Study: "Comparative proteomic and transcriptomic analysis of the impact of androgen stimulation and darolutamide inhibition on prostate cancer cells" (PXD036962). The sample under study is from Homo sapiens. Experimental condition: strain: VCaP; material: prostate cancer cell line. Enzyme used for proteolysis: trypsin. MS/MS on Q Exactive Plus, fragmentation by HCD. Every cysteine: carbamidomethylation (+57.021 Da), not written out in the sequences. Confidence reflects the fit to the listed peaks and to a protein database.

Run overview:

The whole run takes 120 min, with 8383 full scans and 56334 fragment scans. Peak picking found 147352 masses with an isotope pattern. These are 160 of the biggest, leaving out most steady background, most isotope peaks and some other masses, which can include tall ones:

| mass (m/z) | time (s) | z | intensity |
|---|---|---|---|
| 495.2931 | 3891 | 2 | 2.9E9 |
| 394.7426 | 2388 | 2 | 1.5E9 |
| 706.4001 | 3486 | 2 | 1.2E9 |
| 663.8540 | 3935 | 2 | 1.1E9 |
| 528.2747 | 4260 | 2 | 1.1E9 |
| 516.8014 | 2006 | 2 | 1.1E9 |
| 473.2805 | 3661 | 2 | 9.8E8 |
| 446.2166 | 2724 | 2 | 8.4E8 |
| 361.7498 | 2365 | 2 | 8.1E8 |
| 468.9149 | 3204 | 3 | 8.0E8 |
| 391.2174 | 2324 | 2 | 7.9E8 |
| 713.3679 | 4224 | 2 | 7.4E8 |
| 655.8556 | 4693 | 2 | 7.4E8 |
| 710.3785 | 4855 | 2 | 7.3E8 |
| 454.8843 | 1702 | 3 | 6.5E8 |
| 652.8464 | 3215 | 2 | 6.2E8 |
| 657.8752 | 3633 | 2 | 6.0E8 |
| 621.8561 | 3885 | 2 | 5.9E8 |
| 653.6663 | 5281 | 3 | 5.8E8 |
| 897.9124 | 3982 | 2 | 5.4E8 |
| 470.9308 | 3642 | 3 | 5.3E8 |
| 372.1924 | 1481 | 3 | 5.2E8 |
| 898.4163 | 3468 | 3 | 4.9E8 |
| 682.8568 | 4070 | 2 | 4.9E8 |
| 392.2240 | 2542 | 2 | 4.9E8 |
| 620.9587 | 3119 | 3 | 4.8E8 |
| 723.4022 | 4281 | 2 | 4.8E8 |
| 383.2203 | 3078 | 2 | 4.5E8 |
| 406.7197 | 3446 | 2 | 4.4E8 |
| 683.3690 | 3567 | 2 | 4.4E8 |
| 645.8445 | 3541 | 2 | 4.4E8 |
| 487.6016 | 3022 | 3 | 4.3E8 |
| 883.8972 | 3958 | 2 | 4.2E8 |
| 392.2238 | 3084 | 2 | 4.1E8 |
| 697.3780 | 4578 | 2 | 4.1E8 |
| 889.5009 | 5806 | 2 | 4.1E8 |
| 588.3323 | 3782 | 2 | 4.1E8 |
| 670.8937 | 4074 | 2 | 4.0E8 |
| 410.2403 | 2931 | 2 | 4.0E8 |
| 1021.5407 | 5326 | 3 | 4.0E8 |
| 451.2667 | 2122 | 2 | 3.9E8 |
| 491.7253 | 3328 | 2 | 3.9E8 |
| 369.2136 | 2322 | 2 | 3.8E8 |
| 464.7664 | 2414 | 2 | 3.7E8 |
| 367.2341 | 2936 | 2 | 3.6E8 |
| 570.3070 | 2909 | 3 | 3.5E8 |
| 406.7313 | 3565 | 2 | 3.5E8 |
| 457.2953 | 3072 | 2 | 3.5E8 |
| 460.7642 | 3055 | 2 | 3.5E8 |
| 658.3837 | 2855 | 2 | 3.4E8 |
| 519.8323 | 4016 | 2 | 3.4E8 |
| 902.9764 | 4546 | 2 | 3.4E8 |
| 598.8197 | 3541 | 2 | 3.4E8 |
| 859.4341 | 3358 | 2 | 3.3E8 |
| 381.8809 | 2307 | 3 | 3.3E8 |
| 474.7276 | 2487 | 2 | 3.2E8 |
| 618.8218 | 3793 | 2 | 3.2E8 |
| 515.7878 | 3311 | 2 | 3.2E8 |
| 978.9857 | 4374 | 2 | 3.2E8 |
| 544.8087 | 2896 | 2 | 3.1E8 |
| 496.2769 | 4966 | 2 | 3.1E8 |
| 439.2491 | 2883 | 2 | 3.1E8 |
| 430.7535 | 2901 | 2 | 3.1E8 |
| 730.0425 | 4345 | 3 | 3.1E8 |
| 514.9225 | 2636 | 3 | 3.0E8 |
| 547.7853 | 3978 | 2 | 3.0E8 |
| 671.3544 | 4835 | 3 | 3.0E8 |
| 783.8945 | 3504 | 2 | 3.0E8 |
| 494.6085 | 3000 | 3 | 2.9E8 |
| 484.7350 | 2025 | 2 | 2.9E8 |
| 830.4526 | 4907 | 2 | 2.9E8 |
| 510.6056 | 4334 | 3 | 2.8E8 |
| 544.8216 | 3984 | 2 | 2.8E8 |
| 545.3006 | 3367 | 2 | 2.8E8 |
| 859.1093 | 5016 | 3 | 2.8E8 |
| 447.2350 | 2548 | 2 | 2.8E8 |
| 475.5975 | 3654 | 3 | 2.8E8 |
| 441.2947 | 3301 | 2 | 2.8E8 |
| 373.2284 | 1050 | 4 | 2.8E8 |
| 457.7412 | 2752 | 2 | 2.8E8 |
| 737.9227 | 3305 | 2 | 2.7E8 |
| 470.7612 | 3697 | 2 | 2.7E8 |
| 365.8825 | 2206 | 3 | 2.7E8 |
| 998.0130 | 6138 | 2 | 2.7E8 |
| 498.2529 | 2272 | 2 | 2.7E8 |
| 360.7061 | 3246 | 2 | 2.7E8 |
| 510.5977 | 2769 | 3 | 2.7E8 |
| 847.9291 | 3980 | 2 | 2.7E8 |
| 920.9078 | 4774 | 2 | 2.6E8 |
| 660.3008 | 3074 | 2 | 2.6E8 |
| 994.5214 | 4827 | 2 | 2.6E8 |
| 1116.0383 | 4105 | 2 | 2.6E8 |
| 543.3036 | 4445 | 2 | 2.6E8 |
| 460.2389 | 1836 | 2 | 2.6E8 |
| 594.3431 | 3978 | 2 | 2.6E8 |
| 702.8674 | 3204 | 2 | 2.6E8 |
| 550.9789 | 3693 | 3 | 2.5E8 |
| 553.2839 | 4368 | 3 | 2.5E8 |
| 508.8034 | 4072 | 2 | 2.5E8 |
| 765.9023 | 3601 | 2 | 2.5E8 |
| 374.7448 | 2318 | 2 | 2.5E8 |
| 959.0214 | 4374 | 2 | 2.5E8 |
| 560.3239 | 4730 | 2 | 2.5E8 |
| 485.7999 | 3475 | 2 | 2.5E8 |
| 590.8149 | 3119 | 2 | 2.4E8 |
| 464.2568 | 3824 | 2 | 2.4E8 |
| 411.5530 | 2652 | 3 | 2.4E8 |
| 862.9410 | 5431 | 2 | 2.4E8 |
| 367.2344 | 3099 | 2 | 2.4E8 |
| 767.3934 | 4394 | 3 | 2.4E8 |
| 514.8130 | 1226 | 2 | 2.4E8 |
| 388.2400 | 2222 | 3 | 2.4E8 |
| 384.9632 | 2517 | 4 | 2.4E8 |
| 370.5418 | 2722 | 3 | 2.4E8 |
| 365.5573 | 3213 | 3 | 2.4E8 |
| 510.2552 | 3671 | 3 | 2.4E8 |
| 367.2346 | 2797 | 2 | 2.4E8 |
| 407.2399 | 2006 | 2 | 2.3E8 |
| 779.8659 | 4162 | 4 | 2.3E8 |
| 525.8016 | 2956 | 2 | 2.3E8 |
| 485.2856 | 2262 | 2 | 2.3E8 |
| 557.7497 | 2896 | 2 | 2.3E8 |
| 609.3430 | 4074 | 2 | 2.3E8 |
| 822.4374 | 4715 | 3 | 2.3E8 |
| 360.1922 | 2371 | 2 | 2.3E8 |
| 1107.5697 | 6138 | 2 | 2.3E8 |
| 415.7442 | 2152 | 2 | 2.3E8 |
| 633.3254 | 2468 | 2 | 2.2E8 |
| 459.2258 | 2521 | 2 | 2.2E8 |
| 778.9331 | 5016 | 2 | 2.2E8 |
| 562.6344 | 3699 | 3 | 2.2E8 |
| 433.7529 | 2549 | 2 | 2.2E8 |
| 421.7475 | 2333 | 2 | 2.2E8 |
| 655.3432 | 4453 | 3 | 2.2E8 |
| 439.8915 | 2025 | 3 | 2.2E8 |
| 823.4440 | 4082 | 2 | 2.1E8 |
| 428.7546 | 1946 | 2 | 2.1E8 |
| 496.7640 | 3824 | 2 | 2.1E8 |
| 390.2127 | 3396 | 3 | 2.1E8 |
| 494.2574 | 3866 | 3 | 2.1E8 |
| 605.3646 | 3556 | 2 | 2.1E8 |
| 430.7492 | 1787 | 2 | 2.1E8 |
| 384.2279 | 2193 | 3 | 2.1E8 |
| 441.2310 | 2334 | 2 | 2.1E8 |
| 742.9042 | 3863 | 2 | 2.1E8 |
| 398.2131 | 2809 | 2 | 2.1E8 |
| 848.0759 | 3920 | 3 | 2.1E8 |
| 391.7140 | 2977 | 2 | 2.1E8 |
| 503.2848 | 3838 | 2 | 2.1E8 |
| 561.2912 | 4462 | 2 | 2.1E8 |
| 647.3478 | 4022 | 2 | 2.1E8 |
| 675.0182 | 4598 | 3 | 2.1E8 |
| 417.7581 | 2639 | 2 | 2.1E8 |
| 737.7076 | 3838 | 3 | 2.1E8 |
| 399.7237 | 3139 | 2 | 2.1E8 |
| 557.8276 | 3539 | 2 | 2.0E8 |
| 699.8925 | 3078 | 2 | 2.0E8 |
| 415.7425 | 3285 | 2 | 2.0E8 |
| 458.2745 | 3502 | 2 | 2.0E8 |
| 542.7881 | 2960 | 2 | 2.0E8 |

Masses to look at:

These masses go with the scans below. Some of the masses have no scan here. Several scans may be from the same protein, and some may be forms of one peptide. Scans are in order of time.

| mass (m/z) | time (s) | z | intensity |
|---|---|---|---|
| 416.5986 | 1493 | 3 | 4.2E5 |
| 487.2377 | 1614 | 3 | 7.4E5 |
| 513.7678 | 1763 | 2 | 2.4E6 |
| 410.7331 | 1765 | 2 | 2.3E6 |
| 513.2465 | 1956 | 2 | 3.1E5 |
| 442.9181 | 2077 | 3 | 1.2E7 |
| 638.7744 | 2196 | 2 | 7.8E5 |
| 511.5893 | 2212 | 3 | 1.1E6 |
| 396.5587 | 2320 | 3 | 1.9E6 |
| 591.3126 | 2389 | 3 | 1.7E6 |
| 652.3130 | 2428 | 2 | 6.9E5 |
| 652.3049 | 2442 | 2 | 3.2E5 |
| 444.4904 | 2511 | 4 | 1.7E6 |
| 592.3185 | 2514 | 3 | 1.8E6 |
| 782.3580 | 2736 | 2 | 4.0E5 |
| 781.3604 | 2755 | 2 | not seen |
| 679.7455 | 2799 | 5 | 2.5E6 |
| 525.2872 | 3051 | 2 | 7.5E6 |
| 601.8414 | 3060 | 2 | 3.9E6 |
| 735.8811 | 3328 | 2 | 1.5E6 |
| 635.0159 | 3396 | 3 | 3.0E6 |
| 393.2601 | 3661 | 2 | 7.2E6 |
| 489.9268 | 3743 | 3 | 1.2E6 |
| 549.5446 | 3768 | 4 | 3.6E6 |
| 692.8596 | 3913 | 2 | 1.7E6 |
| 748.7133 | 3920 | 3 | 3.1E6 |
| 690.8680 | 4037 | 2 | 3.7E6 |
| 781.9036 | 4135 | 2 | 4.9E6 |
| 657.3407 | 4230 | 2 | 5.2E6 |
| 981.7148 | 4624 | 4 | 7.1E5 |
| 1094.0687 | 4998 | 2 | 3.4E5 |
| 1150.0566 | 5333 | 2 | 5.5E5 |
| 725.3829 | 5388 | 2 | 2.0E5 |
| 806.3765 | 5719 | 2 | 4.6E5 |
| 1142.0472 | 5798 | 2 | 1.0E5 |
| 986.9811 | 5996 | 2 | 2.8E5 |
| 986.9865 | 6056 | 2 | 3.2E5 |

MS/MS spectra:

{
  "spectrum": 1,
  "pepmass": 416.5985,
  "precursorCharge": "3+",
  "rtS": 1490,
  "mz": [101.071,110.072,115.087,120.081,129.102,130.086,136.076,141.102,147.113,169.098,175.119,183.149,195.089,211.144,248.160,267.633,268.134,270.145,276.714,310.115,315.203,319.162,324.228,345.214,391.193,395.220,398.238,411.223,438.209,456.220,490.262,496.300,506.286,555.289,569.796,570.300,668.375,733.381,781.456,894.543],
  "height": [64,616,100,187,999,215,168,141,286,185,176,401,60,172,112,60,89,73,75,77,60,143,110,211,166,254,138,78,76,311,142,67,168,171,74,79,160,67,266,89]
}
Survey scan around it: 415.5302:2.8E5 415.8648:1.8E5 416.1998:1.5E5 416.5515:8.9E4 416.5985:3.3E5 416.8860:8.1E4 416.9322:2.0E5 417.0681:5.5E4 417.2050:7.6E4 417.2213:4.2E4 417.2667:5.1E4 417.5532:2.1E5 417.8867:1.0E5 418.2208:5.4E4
Best match: KKPILLVHGDK 99%
Identified fragments: 110.072: imm(H) | 129.102: b2++ | 130.086: y1-NH3 | 147.113: y1 | 183.149: int. PI-CO | 195.089: int. HG | 211.144: int. PI | 310.115: int. HGD | 319.162: y3 | 324.228: int. PIL | 438.209: y4-H2O | 456.220: y4 | 496.300: y9++ | 555.289: y5 | 668.375: y6 | 781.456: y7 | 894.543: y8

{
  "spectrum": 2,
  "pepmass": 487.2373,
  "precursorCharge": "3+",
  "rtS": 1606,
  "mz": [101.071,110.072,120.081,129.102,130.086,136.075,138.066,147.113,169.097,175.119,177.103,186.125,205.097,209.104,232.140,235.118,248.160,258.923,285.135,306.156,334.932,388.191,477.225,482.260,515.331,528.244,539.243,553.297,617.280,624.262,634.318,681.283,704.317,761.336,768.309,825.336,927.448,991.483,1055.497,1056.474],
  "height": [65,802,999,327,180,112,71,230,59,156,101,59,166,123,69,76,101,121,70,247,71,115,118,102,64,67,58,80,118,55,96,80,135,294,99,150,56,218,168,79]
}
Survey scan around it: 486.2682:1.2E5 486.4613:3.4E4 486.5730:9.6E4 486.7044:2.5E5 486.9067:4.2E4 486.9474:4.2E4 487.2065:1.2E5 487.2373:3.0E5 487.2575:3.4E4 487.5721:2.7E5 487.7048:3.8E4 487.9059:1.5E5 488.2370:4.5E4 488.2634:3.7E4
Best match: VPAHPSGNM(+15.99)ASFTK 90%
Identified fragments: 110.072: imm(H) | 120.081: imm(F) | 129.102: y1-H2O | 130.086: y1-NH3 | 147.113: y1 | 169.097: int. PA | 209.104: int. AH | 235.118: int. HP | 248.160: y2 | 306.156: int. PAH | 482.260: y4 | 528.244: y10++ | 553.297: y5 | 991.483: y10-CH4SO
Another precursor seems to contribute: FGSGMNM(+15.99)GR/2 at m/z 486.70, with 175.119: y1 | 205.097: b2 | 232.140: y2 | 624.262: y5 | 681.283: y6 | 768.309: y7 | 825.336: y8

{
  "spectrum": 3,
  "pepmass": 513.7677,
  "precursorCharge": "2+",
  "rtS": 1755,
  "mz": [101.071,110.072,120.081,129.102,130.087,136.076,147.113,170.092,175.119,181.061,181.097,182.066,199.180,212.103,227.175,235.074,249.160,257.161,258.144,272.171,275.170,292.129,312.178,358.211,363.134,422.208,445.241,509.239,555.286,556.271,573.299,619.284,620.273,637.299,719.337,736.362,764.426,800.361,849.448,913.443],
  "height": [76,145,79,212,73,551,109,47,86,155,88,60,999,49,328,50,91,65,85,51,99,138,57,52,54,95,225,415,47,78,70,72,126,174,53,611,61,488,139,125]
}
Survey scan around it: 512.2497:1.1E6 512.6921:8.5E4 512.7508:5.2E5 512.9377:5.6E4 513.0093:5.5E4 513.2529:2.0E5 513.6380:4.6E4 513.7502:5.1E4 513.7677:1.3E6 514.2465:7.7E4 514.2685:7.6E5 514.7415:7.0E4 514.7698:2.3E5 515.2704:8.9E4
Best match: ILYQSM(+15.99)QK 99%
Identified fragments: 101.071: imm(Q) | 129.102: y1-H2O | 130.087: y1-NH3 | 136.076: imm(Y) | 147.113: y1 | 199.180: a2 | 227.175: b2 | 235.074: int. SM(+15.99) | 257.161: y2-H2O | 258.144: y2-NH3 | 275.170: y2 | 292.129: int. YQ | 358.211: y3-CH4SO | 363.134: int. QSM(+15.99) | 422.208: y3 | 445.241: y4-CH4SO | 509.239: y4 | 573.299: y5-CH4SO | 619.284: y5-H2O | 620.273: y5-NH3 | 637.299: y5 | 736.362: y6-CH4SO | 800.361: y6 | 849.448: y7-CH4SO | 913.443: y7

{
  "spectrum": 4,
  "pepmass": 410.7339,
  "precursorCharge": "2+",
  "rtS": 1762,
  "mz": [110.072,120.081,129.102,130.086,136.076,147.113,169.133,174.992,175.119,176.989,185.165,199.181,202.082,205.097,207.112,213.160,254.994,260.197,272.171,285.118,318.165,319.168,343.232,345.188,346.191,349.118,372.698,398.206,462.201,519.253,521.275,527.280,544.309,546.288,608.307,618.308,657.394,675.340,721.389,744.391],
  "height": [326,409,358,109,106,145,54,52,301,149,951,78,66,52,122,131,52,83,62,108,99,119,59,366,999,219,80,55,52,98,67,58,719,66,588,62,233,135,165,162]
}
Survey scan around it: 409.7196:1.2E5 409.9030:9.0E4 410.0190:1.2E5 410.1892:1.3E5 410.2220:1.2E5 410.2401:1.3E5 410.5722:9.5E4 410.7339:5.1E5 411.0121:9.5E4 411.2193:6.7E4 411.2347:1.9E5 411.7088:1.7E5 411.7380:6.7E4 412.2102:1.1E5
Best match: VLSNM(+15.99)IK 99%
Identified fragments: 129.102: y1-H2O | 130.086: y1-NH3 | 147.113: y1 | 185.165: a2 | 213.160: b2 | 260.197: y2 | 343.232: y3-CH4SO | 349.118: int. SNM(+15.99) | 462.201: int. LSNM(+15.99) | 521.275: y4 | 544.309: y5-CH4SO | 608.307: y5 | 657.394: y6-CH4SO | 721.389: y6

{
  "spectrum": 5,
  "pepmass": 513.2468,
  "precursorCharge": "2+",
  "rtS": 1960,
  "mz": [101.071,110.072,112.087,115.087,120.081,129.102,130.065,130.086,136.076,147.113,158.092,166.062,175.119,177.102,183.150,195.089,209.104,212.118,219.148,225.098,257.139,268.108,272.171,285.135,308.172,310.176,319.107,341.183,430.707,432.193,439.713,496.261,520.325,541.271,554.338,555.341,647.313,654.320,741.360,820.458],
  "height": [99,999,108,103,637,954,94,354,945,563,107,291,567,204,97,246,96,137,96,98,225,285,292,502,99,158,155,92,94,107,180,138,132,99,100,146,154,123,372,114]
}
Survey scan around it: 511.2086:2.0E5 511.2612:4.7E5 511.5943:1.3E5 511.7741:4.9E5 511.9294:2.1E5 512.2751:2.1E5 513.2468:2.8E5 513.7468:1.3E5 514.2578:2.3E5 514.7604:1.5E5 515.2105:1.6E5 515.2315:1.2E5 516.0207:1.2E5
Best match: FHSACLYK 99%
Identified fragments: 110.072: imm(H) | 120.081: imm(F) | 129.102: y1-H2O | 130.086: y1-NH3 | 136.076: imm(Y) | 147.113: y1 | 225.098: int. HS | 257.139: a2 | 285.135: b2 | 310.176: y2 | 319.107: int. SAC | 430.707: y7-H2O++ | 432.193: int. SACL | 439.713: y7++ | 741.360: y6

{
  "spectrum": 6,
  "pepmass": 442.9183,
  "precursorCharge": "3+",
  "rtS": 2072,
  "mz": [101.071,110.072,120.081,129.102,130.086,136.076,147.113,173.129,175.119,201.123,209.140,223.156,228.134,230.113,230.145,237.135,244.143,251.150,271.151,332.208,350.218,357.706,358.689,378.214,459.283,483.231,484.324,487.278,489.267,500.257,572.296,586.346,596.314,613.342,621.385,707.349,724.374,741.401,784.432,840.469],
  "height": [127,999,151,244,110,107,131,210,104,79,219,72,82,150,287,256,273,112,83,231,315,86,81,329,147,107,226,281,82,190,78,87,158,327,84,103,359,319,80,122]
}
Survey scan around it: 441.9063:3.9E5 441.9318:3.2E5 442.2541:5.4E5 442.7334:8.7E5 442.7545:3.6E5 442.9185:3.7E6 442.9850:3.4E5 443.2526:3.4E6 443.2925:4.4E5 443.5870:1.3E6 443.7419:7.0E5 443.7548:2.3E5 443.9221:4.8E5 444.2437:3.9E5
Best match: not identified

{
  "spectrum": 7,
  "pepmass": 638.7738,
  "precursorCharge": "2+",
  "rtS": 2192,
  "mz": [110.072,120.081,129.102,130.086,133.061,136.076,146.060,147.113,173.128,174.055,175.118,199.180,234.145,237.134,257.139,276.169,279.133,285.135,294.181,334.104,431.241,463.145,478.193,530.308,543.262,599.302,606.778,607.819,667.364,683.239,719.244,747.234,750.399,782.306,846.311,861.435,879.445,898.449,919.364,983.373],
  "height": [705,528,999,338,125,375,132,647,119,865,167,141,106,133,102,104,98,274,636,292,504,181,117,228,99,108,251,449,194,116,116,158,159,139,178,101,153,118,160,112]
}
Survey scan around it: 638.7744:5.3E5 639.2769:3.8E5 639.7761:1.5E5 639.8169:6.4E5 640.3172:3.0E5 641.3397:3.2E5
Best match: DW(+31.99)EM(+15.99)HVHFK 90%
Identified fragments: 110.072: imm(H) | 120.081: imm(F) | 129.102: y1-H2O | 130.086: y1-NH3 | 147.113: y1 | 237.134: int. HV | 257.139: int. HF-CO | 276.169: y2-H2O | 285.135: int. HF | 294.181: y2 | 334.104: b2 | 431.241: y3 | 463.145: b3 | 530.308: y4 | 606.778: prec-CH4SO++ | 667.364: y5 | 683.239: b5-CH4SO | 719.244: a5 | 747.234: b5 | 782.306: b6-CH4SO | 846.311: b6 | 879.445: y7-CH4SO | 919.364: b7-CH4SO | 983.373: b7

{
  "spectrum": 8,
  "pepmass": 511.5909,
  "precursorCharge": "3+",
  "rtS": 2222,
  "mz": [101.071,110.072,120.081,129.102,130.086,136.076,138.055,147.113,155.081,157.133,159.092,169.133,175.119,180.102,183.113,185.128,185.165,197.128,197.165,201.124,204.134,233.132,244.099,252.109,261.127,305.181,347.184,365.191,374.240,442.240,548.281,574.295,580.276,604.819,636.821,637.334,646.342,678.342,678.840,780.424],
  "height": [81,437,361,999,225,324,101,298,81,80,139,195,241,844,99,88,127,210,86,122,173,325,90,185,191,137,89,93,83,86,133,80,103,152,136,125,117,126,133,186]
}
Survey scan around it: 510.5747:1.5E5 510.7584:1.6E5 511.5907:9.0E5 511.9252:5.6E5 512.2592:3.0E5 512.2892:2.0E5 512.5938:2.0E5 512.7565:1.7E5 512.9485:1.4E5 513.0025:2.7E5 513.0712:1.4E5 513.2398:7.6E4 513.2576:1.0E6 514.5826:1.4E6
Best match: IM(+15.99)IAM(+15.99)LDRDHTGK 99%
Identified fragments: 110.072: imm(H) | 129.102: y1-H2O | 130.086: y1-NH3 | 147.113: y1 | 197.128: b2-CH4SO | 204.134: y2 | 233.132: a2 | 261.127: b2 | 305.181: y3 | 442.240: y4 | 548.281: y10-CH4SO++ | 580.276: y10++ | 604.819: y11-CH4SO++ | 636.821: y11++

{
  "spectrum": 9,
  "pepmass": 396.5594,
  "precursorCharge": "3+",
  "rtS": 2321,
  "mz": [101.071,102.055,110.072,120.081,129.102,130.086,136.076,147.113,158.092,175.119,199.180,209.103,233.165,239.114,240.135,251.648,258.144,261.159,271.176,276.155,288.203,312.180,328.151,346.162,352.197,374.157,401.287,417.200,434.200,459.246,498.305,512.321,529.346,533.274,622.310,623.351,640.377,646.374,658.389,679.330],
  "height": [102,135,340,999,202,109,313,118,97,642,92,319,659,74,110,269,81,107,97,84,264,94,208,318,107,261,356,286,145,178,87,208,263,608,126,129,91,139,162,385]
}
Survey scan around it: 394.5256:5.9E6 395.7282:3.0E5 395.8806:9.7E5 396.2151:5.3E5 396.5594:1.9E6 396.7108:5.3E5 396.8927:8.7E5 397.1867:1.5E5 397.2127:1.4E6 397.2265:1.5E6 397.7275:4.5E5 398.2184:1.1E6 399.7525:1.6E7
Best match: AHHALEQLIR 99%
Identified fragments: 101.071: imm(Q) | 102.055: imm(E) | 110.072: imm(H) | 158.092: y1-NH3 | 175.119: y1 | 209.103: b2 | 271.176: y2-NH3 | 288.203: y2 | 328.151: b3-H2O | 346.162: b3 | 401.287: y3 | 417.200: b4 | 459.246: int. HHAL | 512.321: y4-NH3 | 529.346: y4 | 640.377: y5-H2O | 658.389: y5

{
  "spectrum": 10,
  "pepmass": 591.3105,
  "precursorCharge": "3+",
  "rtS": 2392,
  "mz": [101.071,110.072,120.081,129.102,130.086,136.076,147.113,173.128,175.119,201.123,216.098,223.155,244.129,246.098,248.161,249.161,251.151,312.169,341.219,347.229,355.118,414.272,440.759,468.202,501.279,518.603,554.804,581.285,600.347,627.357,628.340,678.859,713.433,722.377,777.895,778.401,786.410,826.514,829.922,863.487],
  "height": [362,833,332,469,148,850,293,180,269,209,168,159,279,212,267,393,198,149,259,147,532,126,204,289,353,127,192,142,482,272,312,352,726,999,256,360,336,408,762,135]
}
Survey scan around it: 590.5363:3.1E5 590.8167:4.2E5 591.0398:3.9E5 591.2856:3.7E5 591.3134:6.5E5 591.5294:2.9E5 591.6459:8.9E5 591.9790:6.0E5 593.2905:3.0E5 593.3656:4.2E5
Best match: ISQSTFNNPRPGQLGR 99%
Identified fragments: 101.071: imm(Q) | 120.081: imm(F) | 173.128: a2 | 175.119: y1 | 201.123: b2 | 440.759: y8++ | 554.804: y10++ | 627.357: y6 | 628.340: y11++ | 678.859: y12++ | 722.377: y13++ | 777.895: y14-NH3++ | 778.401: y14-NH3++ M+1 | 786.410: y14++ | 829.922: y15++ | 863.487: y8-NH3

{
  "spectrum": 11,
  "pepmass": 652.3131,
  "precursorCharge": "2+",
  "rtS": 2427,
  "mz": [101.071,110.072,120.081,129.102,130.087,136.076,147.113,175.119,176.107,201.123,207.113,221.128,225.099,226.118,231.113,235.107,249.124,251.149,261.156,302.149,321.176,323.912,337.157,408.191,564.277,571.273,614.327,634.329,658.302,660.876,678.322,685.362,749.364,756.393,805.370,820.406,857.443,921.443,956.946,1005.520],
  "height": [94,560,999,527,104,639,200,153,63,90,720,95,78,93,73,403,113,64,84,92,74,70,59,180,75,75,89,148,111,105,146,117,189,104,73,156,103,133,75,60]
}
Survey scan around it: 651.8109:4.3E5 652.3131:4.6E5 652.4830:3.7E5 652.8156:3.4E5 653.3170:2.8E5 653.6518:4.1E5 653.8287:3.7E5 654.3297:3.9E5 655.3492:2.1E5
Best match: AYFTAANGVM(+15.99)NK picked at isotope +1 99%
Identified fragments: 120.081: imm(F) | 129.102: y1-H2O | 130.087: y1-NH3 | 136.076: imm(Y) | 147.113: y1 | 207.113: a2 | 221.128: int. FT-CO | 231.113: int. FT-H2O | 235.107: b2 | 249.124: int. FT | 261.156: y2 | 408.191: y3 | 564.277: y5 | 614.327: y6-CH4SO | 678.322: y6 | 685.362: y7-CH4SO | 749.364: y7 | 820.406: y8 | 857.443: y9-CH4SO | 921.443: y9

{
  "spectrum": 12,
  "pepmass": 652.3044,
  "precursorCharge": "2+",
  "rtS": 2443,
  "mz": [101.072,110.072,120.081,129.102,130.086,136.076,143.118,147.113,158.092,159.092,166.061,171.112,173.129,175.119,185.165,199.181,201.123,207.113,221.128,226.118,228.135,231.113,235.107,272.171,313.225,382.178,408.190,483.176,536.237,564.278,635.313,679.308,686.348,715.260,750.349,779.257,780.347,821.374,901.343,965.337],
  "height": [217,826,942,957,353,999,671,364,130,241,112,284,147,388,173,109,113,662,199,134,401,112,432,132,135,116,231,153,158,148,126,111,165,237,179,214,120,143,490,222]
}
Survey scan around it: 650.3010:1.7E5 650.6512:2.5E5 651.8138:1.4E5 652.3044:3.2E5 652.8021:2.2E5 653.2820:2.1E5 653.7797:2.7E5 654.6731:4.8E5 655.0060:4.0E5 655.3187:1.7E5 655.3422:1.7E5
Best match: AYFTAAN(+0.98)GVM(+15.99)NK 98%
Identified fragments: 120.081: imm(F) | 129.102: y1-H2O | 130.086: y1-NH3 | 136.076: imm(Y) | 147.113: y1 | 207.113: a2 | 235.107: b2 | 382.178: b3 | 408.190: y3 | 564.278: y5 | 679.308: y6 | 686.348: y7-CH4SO | 750.349: y7 | 821.374: y8

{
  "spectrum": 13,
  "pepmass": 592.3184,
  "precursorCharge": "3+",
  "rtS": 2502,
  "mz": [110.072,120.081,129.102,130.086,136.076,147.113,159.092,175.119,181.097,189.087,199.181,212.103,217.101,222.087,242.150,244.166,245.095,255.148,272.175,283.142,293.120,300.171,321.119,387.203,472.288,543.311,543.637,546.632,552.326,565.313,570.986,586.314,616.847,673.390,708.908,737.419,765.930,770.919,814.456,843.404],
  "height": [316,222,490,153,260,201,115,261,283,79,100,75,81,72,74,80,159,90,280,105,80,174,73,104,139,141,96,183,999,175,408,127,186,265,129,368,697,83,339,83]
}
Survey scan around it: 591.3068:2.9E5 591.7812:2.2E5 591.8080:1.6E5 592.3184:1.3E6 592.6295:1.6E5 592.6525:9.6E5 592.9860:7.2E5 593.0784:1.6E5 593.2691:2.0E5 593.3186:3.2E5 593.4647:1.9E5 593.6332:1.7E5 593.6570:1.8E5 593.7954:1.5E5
Best match: M(+15.99)PGGALEPHAGLRPLSR 99%
Identified fragments: 110.072: imm(H) | 175.119: y1 | 181.097: b2-CH4SO | 212.103: int. PGG | 217.101: a2 | 242.150: int. GAL | 245.095: b2 | 283.142: int. PGGA | 472.288: y4 | 543.311: y16+++ | 552.326: y10++ | 570.986: prec-CH4SO+++ | 586.314: prec-H2O+++ | 616.847: y11++ | 673.390: y12++ | 708.908: y13++ | 737.419: y14++ | 765.930: y15++ | 814.456: y16++

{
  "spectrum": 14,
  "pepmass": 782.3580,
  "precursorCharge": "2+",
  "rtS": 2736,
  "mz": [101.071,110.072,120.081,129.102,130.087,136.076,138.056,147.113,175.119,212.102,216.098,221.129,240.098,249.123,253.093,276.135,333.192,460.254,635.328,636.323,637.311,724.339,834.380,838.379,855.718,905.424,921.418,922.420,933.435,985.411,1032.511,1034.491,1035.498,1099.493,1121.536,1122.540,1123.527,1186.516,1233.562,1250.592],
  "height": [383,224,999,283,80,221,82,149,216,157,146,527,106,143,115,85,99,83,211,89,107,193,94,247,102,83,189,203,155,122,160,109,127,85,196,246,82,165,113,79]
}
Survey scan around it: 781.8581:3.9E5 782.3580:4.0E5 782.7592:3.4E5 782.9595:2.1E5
Best match: TFQSLM(+15.99)NSNSNFR picked at isotope +2 95%
Identified fragments: 101.071: imm(Q) | 120.081: imm(F) | 175.119: y1 | 221.129: a2 | 249.123: b2 | 637.311: y5 | 724.339: b6 | 838.379: b7 | 921.418: y8-CH4SO | 922.420: y8-CH4SO M+1 | 985.411: y8 | 1121.536: y10-CH4SO | 1122.540: y10-CH4SO M+1

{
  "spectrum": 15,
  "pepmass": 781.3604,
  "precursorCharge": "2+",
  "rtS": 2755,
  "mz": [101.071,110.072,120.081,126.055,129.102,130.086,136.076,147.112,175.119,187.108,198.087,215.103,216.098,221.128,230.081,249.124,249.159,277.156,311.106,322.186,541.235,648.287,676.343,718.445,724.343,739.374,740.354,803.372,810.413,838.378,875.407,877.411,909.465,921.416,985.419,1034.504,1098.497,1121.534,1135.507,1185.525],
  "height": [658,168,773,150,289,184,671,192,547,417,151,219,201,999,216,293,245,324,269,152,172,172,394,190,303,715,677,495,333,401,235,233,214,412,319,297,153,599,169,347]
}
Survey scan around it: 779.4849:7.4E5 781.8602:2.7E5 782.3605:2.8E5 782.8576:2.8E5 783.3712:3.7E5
Best match: TFQSLM(+15.99)NSNSNFR 99%
Identified fragments: 101.071: imm(Q) | 120.081: imm(F) | 175.119: y1 | 221.128: a2 | 249.124: b2 | 322.186: y2 | 541.235: y9-NH3++ | 648.287: y11-H2O++ | 724.343: b6 | 838.378: b7 | 921.416: y8-CH4SO | 985.419: y8 | 1034.504: y9-CH4SO | 1098.497: y9 | 1121.534: y10-CH4SO | 1185.525: y10

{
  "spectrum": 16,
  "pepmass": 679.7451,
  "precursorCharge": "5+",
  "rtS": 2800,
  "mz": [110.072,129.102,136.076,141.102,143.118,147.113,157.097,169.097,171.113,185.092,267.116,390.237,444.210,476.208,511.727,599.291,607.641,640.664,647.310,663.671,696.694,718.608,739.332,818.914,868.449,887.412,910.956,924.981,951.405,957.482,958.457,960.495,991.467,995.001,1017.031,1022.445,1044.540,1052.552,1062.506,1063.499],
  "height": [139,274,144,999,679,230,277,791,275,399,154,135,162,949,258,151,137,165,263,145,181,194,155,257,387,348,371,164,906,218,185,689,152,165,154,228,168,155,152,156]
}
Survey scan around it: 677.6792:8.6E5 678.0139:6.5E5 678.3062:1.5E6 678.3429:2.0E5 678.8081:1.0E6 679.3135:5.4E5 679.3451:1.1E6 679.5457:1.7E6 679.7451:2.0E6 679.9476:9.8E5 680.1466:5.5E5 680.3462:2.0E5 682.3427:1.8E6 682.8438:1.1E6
Best match: AVPAPSPGPTHNSPELGRPPAAGVLAPDM(+15.99)SDKDK picked at isotope +2 55%
Identified fragments: 110.072: imm(H) | 129.102: y1-H2O | 143.118: a2 | 147.113: y1 | 171.113: b2 | 390.237: y3 | 444.210: y8-CH4SO++ | 476.208: y8++ | 511.727: y9++ | 647.310: b14-NH3++ | 739.332: y6 | 887.412: y8-CH4SO | 951.405: y8 | 957.482: y28+++ | 1022.445: y9 | 1044.540: b32+++

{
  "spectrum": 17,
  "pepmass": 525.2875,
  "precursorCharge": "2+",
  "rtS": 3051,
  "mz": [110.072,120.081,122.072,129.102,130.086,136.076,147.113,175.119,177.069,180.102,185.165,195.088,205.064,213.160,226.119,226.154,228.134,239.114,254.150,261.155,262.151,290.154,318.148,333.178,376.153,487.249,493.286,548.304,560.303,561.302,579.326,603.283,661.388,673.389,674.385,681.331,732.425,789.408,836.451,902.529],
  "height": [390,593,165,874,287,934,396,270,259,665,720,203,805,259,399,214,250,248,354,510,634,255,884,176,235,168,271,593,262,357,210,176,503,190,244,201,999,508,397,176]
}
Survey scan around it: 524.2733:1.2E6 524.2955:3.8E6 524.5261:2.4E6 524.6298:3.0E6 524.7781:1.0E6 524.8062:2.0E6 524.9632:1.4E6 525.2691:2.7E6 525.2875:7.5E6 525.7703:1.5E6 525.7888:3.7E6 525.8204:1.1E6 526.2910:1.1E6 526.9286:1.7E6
Best match: M(+15.99)GLALSSLNK 99%
Identified fragments: 129.102: y1-H2O | 130.086: y1-NH3 | 147.113: y1 | 177.069: a2 | 205.064: b2 | 254.150: b3-CH4SO | 261.155: y2 | 290.154: a3 | 318.148: b3 | 493.286: prec-CH4SO++ | 548.304: y5 | 661.388: y6 | 732.425: y7 | 902.529: y9
Another precursor seems to contribute: VLYLVQGEK/2 at m/z 524.81, with 213.160: b2 | 333.178: y3 | 560.303: y5 | 673.389: y6 | 836.451: y7

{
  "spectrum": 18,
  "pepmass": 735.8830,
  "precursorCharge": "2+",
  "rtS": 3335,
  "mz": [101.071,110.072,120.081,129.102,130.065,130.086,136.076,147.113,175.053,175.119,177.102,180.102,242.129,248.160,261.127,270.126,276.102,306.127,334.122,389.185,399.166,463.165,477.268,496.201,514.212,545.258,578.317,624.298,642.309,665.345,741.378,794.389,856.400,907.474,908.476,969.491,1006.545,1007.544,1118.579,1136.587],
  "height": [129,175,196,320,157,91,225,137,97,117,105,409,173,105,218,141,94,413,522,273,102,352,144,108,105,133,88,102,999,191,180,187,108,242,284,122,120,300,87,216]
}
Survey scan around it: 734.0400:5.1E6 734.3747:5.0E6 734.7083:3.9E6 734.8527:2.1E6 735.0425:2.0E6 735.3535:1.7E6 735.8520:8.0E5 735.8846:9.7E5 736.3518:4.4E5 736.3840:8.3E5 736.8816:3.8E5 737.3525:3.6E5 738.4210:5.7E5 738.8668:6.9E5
Best match: IM(+15.99)QLLDVPPGEDK 99%
Identified fragments: 101.071: imm(Q) | 129.102: y1-H2O | 130.086: y1-NH3 | 147.113: y1 | 261.127: b2 | 389.185: b3 | 496.201: int. PPGED | 545.258: y5 | 624.298: y6-H2O | 642.309: y6 | 741.378: y7 | 856.400: y8 | 969.491: y9
Another precursor seems to contribute: M(+15.99)WEVLESTTQTK/2 at m/z 734.85, with 248.160: y2 | 334.122: b2 | 463.165: b3 | 477.268: y4 | 578.317: y5 | 665.345: y6 | 794.389: y7 | 907.474: y8 | 1006.545: y9

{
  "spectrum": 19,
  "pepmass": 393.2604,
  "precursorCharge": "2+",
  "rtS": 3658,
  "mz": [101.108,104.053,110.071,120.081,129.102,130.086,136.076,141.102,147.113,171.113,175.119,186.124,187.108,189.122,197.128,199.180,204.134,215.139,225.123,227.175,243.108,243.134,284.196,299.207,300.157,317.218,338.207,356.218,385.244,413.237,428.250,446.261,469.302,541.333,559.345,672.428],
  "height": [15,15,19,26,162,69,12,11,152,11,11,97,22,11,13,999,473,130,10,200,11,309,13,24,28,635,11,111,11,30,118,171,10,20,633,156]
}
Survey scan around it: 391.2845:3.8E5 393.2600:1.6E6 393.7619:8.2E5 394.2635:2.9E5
Best match: LILELGK 99%
Identified fragments: 101.108: imm(K) | 129.102: y1-H2O | 130.086: y1-NH3 | 147.113: y1 | 171.113: int. LG | 186.124: y2-H2O | 187.108: y2-NH3 | 199.180: a2 | 204.134: y2 | 215.139: int. LE-CO | 225.123: int. LE-H2O | 227.175: b2 | 243.134: int. LE | 299.207: y3-H2O | 300.157: int. ELG | 317.218: y3 | 338.207: int. ILE-H2O | 356.218: int. ILE | 413.237: int. LELG | 428.250: y4-H2O | 446.261: y4 | 469.302: b4 | 541.333: y5-H2O | 559.345: y5 | 672.428: y6

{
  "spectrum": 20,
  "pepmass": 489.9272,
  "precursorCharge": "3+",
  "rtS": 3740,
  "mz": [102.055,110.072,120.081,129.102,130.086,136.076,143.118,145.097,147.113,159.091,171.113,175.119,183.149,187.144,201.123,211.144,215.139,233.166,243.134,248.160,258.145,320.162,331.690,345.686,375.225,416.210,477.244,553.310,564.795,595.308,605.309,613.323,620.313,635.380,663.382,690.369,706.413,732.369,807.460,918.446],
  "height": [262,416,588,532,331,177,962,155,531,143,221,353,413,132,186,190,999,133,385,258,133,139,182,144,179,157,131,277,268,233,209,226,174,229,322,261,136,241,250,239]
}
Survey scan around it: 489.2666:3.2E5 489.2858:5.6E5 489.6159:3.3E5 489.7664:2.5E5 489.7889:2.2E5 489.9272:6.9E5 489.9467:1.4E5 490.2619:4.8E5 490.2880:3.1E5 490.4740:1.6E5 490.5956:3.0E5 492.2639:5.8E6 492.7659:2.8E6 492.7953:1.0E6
Best match: LEPPLWHAEFTK 99%
Identified fragments: 102.055: imm(E) | 110.072: imm(H) | 120.081: imm(F) | 129.102: y1-H2O | 130.086: y1-NH3 | 147.113: y1 | 159.091: imm(W) | 183.149: int. PL-CO | 211.144: int. PL | 215.139: a2 | 243.134: b2 | 248.160: y2 | 564.795: y9++ | 595.308: y5 | 613.323: y10++ | 732.369: y6 | 918.446: y7

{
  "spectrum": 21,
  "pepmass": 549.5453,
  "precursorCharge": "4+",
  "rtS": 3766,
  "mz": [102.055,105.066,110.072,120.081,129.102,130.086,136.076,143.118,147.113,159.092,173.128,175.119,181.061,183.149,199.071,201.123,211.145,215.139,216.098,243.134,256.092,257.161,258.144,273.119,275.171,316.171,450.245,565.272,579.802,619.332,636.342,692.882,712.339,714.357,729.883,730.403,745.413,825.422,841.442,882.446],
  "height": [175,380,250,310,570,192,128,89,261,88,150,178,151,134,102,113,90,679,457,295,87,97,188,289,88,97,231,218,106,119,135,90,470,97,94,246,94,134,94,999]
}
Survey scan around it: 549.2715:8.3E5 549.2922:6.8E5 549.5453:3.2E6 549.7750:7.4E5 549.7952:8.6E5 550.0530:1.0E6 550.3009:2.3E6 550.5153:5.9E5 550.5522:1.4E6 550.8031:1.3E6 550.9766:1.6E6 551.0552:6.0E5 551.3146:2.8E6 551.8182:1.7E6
Best match: LEPPLWHAEFTKEELVQK picked at isotope +1 90%
Identified fragments: 102.055: imm(E) | 110.072: imm(H) | 120.081: imm(F) | 129.102: y1-H2O | 130.086: y1-NH3 | 147.113: y1 | 159.092: imm(W) | 215.139: a2 | 243.134: b2 | 257.161: y2-H2O | 258.144: y2-NH3 | 275.171: y2 | 729.883: y12++ | 745.413: y6

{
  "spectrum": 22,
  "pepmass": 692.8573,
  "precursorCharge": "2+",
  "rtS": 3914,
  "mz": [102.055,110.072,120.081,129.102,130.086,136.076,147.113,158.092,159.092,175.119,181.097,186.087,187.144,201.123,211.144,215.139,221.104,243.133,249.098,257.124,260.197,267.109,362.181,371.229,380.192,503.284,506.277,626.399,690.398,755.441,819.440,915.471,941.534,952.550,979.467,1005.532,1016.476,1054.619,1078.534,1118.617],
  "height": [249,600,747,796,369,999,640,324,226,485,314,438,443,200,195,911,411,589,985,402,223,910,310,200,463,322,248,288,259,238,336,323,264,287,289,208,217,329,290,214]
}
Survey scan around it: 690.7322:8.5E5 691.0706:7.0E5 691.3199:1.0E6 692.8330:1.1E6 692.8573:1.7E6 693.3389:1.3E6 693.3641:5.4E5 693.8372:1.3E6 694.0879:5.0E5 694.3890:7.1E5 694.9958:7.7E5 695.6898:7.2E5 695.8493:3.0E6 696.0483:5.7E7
Best match: EHLEM(+15.99)LIDQLK 90%
Identified fragments: 102.055: a1 | 110.072: imm(H) | 129.102: y1-H2O | 130.086: y1-NH3 | 147.113: y1 | 249.098: b2-H2O | 260.197: y2 | 267.109: b2 | 362.181: b3-H2O | 371.229: y3-NH3 | 380.192: b3 | 503.284: y4 | 941.534: y8-CH4SO | 979.467: b8-H2O | 1005.532: y8 | 1054.619: y9-CH4SO | 1118.617: y9

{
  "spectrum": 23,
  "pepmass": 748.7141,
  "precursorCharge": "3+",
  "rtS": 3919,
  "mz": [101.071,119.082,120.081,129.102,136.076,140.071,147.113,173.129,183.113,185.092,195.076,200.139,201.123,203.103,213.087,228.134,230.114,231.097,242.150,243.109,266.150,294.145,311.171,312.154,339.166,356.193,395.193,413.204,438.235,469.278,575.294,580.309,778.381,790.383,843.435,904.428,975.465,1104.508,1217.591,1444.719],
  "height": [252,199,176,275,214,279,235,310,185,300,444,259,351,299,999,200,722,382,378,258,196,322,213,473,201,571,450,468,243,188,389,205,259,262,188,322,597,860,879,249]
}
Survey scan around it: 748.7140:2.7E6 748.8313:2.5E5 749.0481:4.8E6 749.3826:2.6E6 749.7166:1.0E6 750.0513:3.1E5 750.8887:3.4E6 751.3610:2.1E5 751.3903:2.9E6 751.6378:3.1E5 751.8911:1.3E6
Best match: ETVTQLQNIIEANSQHYQK 99%
Identified fragments: 101.071: imm(Q) | 129.102: y1-H2O | 136.076: imm(Y) | 147.113: y1 | 173.129: int. TV-CO | 183.113: int. TV-H2O | 200.139: int. NI-CO | 201.123: int. TV | 203.103: a2 | 213.087: b2-H2O | 228.134: int. NI | 230.114: int. TQ | 231.097: b2 | 242.150: int. QL | 243.109: int. QN | 312.154: b3-H2O | 356.193: int. LQN | 413.204: b4-H2O | 438.235: y3 | 469.278: int. LQNI | 575.294: y4 | 778.381: y13-NH3++ | 790.383: y6 | 843.435: y14++ | 904.428: y7 | 975.465: y8 | 1104.508: y9 | 1217.591: y10 | 1444.719: y12

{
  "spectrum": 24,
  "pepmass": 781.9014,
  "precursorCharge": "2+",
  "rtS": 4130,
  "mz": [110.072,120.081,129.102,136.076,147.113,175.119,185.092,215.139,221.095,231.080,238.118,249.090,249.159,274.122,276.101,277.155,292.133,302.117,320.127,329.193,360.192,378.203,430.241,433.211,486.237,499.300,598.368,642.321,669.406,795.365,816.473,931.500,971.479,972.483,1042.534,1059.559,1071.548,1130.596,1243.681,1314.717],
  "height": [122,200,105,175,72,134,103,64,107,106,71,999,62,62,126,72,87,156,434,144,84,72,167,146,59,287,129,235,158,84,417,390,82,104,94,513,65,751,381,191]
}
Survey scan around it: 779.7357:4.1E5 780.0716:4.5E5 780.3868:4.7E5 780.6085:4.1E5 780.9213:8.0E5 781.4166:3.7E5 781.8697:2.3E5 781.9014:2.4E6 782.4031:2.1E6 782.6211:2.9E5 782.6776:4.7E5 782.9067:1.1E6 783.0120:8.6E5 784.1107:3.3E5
Best match: M(+15.99)TALAQDFAVGLGPR 99%
Identified fragments: 120.081: imm(F) | 175.119: y1 | 185.092: b2-CH4SO | 221.095: a2 | 231.080: b2-H2O | 249.090: b2 | 292.133: a3 | 302.117: b3-H2O | 320.127: b3 | 329.193: y3 | 433.211: b4 | 486.237: b5-H2O | 499.300: y5 | 598.368: y6 | 669.406: y7 | 816.473: y8 | 931.500: y9 | 1042.534: y10-NH3 | 1059.559: y10 | 1130.596: y11 | 1243.681: y12 | 1314.717: y13
Another precursor seems to contribute: LYTLVLTDPDAPSR/2 at m/z 780.92, with 277.155: b2 | 378.203: b3 | 430.241: y4 | 642.321: y6 | 971.479: y9

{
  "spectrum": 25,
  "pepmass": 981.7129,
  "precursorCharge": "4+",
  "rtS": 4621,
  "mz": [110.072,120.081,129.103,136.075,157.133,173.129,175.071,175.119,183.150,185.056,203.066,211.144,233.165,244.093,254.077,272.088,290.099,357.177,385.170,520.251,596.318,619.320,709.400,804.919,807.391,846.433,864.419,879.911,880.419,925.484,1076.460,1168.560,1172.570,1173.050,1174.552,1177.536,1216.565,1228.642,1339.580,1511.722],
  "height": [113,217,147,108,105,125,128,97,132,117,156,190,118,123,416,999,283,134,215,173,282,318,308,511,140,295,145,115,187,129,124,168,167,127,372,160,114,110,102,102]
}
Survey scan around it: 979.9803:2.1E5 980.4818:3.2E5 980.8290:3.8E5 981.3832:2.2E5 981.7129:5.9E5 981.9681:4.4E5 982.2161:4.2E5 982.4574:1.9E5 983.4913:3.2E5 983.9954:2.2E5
Best match: DSSLPGDLHVTSGPESPFN(+0.98)NIFNDVDKSEDLPSHQK 20% or DSSLPGDLHVTSGPESPFNN(+0.98)IFNDVDKSEDLPSHQK 20% or DSSLPGDLHVTSGPESPFNNIFN(+0.98)DVDKSEDLPSHQK 10%
Identified fragments for the first candidate: 110.072: imm(H) | 120.081: imm(F) | 129.103: y1-H2O | 175.071: a2 | 183.150: int. LP-CO | 185.056: b2-H2O | 203.066: b2 | 211.144: int. LP | 272.088: b3-H2O | 290.099: b3 | 385.170: b4-H2O | 520.251: int. PGDLH | 596.318: y5 | 619.320: int. PGDLHV | 709.400: y6 | 807.391: y7-NH3 | 879.911: y15++ | 880.419: y15++ M+1 | 1173.050: y20++ | 1174.552: y32+++ | 1216.565: y21++

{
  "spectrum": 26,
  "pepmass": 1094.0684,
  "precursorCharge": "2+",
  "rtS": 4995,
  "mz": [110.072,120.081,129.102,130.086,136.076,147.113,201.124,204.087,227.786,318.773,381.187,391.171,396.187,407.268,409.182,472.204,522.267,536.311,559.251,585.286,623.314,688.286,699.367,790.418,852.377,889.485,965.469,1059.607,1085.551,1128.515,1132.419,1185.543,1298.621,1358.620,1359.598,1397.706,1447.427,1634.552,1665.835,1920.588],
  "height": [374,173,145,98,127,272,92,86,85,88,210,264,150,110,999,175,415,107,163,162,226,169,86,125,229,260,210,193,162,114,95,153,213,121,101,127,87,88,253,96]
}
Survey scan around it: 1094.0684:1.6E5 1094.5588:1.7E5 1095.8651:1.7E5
Best match: (+27.99)-VGSHITGGDIYGIVSENSLIK 35% or VGS(+27.99)HITGGDIYGIVSENSLIK 35%
Identified fragments for the first candidate: 110.072: imm(H) | 129.102: y1-H2O | 130.086: y1-NH3 | 136.076: imm(Y) | 147.113: y1 | 201.124: int. SL | 381.187: a4 | 391.171: b4-H2O | 409.182: b4 | 522.267: b5 | 623.314: b6 | 699.367: b14++ | 790.418: y7 | 852.377: b9 | 889.485: y8 | 965.469: b10 | 1059.607: y10 | 1085.551: prec-NH3++ | 1128.515: b11 | 1185.543: b12 | 1298.621: b13 | 1397.706: b14

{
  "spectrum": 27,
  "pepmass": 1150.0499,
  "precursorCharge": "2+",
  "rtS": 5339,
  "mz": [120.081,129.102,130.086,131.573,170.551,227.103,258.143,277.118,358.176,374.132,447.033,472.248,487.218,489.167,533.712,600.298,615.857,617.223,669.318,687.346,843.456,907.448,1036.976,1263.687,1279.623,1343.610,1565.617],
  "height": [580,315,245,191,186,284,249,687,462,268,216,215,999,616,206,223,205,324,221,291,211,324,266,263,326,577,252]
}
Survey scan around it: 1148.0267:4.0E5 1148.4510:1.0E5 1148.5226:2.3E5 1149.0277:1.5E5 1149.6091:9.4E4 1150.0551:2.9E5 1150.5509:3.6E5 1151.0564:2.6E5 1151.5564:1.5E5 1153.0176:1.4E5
Best match: (-17.03)-QVFEISSGEGFLDM(+15.99)IDKEQK 90%
Identified fragments: 120.081: imm(F) | 129.102: y1-H2O | 130.086: y1-NH3 | 258.143: y2-NH3 | 358.176: b3 | 487.218: b4 | 600.298: b5 | 669.318: b6-H2O | 687.346: b6 | 843.456: y7-CH4SO | 907.448: y7

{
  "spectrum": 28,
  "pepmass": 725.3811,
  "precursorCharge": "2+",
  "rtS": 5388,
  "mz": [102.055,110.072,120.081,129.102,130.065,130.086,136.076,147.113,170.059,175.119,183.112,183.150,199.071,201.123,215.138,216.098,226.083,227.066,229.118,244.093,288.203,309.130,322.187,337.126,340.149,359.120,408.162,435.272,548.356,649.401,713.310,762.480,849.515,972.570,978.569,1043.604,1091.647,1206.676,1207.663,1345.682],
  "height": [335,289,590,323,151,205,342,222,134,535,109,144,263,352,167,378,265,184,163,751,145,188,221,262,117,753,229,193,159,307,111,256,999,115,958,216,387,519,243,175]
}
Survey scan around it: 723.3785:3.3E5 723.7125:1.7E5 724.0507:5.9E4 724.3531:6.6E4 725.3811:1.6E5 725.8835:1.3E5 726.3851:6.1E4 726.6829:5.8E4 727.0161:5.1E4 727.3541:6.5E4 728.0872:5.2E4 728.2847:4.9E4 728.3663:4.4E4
Best match: NEDLESLTIIFR 99%
Identified fragments: 102.055: imm(E) | 120.081: imm(F) | 175.119: y1 | 183.112: int. SL-H2O | 201.123: int. SL | 215.138: int. LT | 216.098: a2 | 226.083: b2-H2O | 227.066: b2-NH3 | 229.118: int. DL | 244.093: b2 | 322.187: y2 | 359.120: b3 | 435.272: y3 | 548.356: y4 | 649.401: y5 | 762.480: y6 | 849.515: y7 | 978.569: y8 | 1091.647: y9 | 1206.676: y10

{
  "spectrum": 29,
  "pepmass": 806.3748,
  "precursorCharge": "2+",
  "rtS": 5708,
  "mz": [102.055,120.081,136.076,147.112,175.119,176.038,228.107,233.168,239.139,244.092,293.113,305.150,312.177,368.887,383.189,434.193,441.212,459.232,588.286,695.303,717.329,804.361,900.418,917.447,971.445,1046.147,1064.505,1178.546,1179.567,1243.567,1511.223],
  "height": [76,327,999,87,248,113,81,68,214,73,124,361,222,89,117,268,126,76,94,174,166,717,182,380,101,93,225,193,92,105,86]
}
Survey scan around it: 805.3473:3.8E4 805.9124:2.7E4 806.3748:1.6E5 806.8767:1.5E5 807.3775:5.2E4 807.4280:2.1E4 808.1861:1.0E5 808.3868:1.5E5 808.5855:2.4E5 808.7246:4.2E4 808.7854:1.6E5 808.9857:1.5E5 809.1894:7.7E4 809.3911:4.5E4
Best match: (+27.99)-LYENFISEFEHR 90%
Identified fragments: 102.055: imm(E) | 120.081: imm(F) | 136.076: imm(Y) | 175.119: y1 | 244.092: int. EN | 293.113: int. YE | 305.150: b2 | 312.177: y2 | 434.193: b3 | 441.212: y3 | 459.232: y7++ | 588.286: y4 | 695.303: b5 | 717.329: y5 | 804.361: y6 | 900.418: y7-NH3 | 917.447: y7 | 1064.505: y8 | 1178.546: y9

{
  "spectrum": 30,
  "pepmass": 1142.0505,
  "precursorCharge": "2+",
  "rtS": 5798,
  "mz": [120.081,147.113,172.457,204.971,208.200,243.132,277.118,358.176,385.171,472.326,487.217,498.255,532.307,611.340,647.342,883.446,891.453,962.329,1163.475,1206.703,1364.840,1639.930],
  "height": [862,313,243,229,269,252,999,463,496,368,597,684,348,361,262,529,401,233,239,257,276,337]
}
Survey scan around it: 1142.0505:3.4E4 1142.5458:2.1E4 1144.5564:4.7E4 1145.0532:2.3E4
Relative to scan 27, the neutral mass is about 16.00 Da lighter. Recurring here: that scan's b3 and b4. Shifted by that mass: scan 27's y7 to 891.453.
Best match: (-17.03)-QVFEISSGEGFLDMIDKEQK 90%
Identified fragments: 120.081: imm(F) | 147.113: y1 | 358.176: b3 | 487.217: b4 | 532.307: y4 | 647.342: y5 | 891.453: y7

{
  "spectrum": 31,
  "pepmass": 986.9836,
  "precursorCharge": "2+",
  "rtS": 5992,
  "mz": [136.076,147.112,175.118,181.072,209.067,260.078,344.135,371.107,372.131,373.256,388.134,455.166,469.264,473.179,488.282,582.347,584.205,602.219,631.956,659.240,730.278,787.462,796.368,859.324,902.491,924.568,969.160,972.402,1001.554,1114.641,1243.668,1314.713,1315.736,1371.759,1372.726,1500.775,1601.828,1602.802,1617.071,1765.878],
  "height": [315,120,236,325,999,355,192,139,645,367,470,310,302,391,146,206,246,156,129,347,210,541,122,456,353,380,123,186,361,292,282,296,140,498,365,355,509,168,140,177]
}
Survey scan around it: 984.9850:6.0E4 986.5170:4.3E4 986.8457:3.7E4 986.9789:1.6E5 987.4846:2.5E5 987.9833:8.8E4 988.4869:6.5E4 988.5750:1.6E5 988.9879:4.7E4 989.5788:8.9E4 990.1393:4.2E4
Best match: unknown

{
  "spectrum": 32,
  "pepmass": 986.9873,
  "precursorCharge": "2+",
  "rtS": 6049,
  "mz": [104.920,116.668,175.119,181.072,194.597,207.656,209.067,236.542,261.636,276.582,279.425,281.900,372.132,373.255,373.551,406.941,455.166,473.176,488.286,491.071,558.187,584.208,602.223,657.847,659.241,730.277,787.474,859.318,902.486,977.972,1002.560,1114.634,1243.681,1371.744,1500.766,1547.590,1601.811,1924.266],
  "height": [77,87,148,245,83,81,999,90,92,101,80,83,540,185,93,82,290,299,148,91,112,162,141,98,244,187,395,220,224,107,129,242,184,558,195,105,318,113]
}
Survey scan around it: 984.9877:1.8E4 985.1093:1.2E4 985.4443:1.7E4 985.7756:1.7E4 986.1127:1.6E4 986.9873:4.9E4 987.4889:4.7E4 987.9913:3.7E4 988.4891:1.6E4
Best match: unassigned

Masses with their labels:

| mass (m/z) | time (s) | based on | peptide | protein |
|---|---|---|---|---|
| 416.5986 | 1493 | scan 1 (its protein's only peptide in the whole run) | KKPILLVHGDK | TDP1 (rests on one peptide) |
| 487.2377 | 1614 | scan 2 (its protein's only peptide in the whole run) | VPAHPSGNM(+15.99)ASFTK | RXRA (rests on one peptide) |
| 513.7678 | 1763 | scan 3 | ILYQSM(+15.99)QK | GTF3C4 |
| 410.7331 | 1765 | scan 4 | VLSNM(+15.99)IK | NSA2 |
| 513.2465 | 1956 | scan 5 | FHSACLYK | LTN1 |
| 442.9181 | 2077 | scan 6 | unlabelled | - |
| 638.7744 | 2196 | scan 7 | DW(+31.99)EM(+15.99)HVHFK | LMAN2 |
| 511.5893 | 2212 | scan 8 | IM(+15.99)IAM(+15.99)LDRDHTGK | GCA |
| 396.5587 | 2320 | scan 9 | AHHALEQLIR | ARHGEF5 |
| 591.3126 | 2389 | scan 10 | ISQSTFNNPRPGQLGR | NCOA2 |
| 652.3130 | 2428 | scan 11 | AYFTAANGVM(+15.99)NK picked at isotope +1 | ELOVL2 |
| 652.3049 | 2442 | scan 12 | AYFTAAN(+0.98)GVM(+15.99)NK | ELOVL2 |
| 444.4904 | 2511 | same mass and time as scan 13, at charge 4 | M(+15.99)PGGALEPHAGLRPLSR | FAM83H |
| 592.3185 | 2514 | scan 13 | M(+15.99)PGGALEPHAGLRPLSR | FAM83H |
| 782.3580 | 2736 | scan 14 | TFQSLM(+15.99)NSNSNFR picked at isotope +2 | ARHGEF5 |
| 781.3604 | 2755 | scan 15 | TFQSLM(+15.99)NSNSNFR | ARHGEF5 |
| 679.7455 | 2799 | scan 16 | AVPAPSPGPTHNSPELGRPPAAGVLAPDM(+15.99)SDKDK picked at isotope +2 (uncertain) | FAM83H, if the peptide is right |
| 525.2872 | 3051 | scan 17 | M(+15.99)GLALSSLNK | SGTA |
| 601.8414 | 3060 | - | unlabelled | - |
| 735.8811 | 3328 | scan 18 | IM(+15.99)QLLDVPPGEDK | FARSB |
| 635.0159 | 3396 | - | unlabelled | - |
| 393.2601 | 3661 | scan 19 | LILELGK | GCC2 |
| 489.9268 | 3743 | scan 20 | LEPPLWHAEFTK | GCC2 |
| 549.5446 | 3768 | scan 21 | LEPPLWHAEFTKEELVQK picked at isotope +1 | GCC2 |
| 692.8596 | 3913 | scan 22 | EHLEM(+15.99)LIDQLK | GCC2 |
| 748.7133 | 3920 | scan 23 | ETVTQLQNIIEANSQHYQK | GCC2 |
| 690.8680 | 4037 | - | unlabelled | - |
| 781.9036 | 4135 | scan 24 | M(+15.99)TALAQDFAVGLGPR | CPT1A |
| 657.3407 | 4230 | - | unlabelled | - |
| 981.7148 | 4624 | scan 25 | DSSLPGDLHVTSGPESPFN(+0.98)NIFNDVDKSEDLPSHQK (only a guess) | LMTK2, if the peptide is right |
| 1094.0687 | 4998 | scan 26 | (+27.99)-VGSHITGGDIYGIVSENSLIK (only a guess) | ATP6V1A, if the peptide is right |
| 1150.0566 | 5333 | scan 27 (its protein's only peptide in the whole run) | (-17.03)-QVFEISSGEGFLDM(+15.99)IDKEQK | PDCL (rests on one peptide) |
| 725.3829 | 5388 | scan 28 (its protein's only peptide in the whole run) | NEDLESLTIIFR | RPAP2 (rests on one peptide) |
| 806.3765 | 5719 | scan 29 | (+27.99)-LYENFISEFEHR | PSMD13 |
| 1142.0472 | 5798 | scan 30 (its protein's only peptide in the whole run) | (-17.03)-QVFEISSGEGFLDMIDKEQK | PDCL (rests on one peptide) |
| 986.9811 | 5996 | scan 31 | unlabelled | - |
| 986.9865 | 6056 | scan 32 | unlabelled | - |

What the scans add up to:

- Scans 9, 14 and 15: 2 peptides of Rho guanine nucleotide exchange factor 5 (ARHGEF5, Q12774). These scans cover residues 1277-1289 and 1344-1353 of its 1597 residues.
- Scans 19, 20, 21, 22 and 23: 5 peptides of GRIP and coiled-coil domain-containing protein 2 (GCC2, Q8IWJ2). These scans cover residues 214-232, 623-629, 1352-1362 and 1547-1564 of its 1684 residues.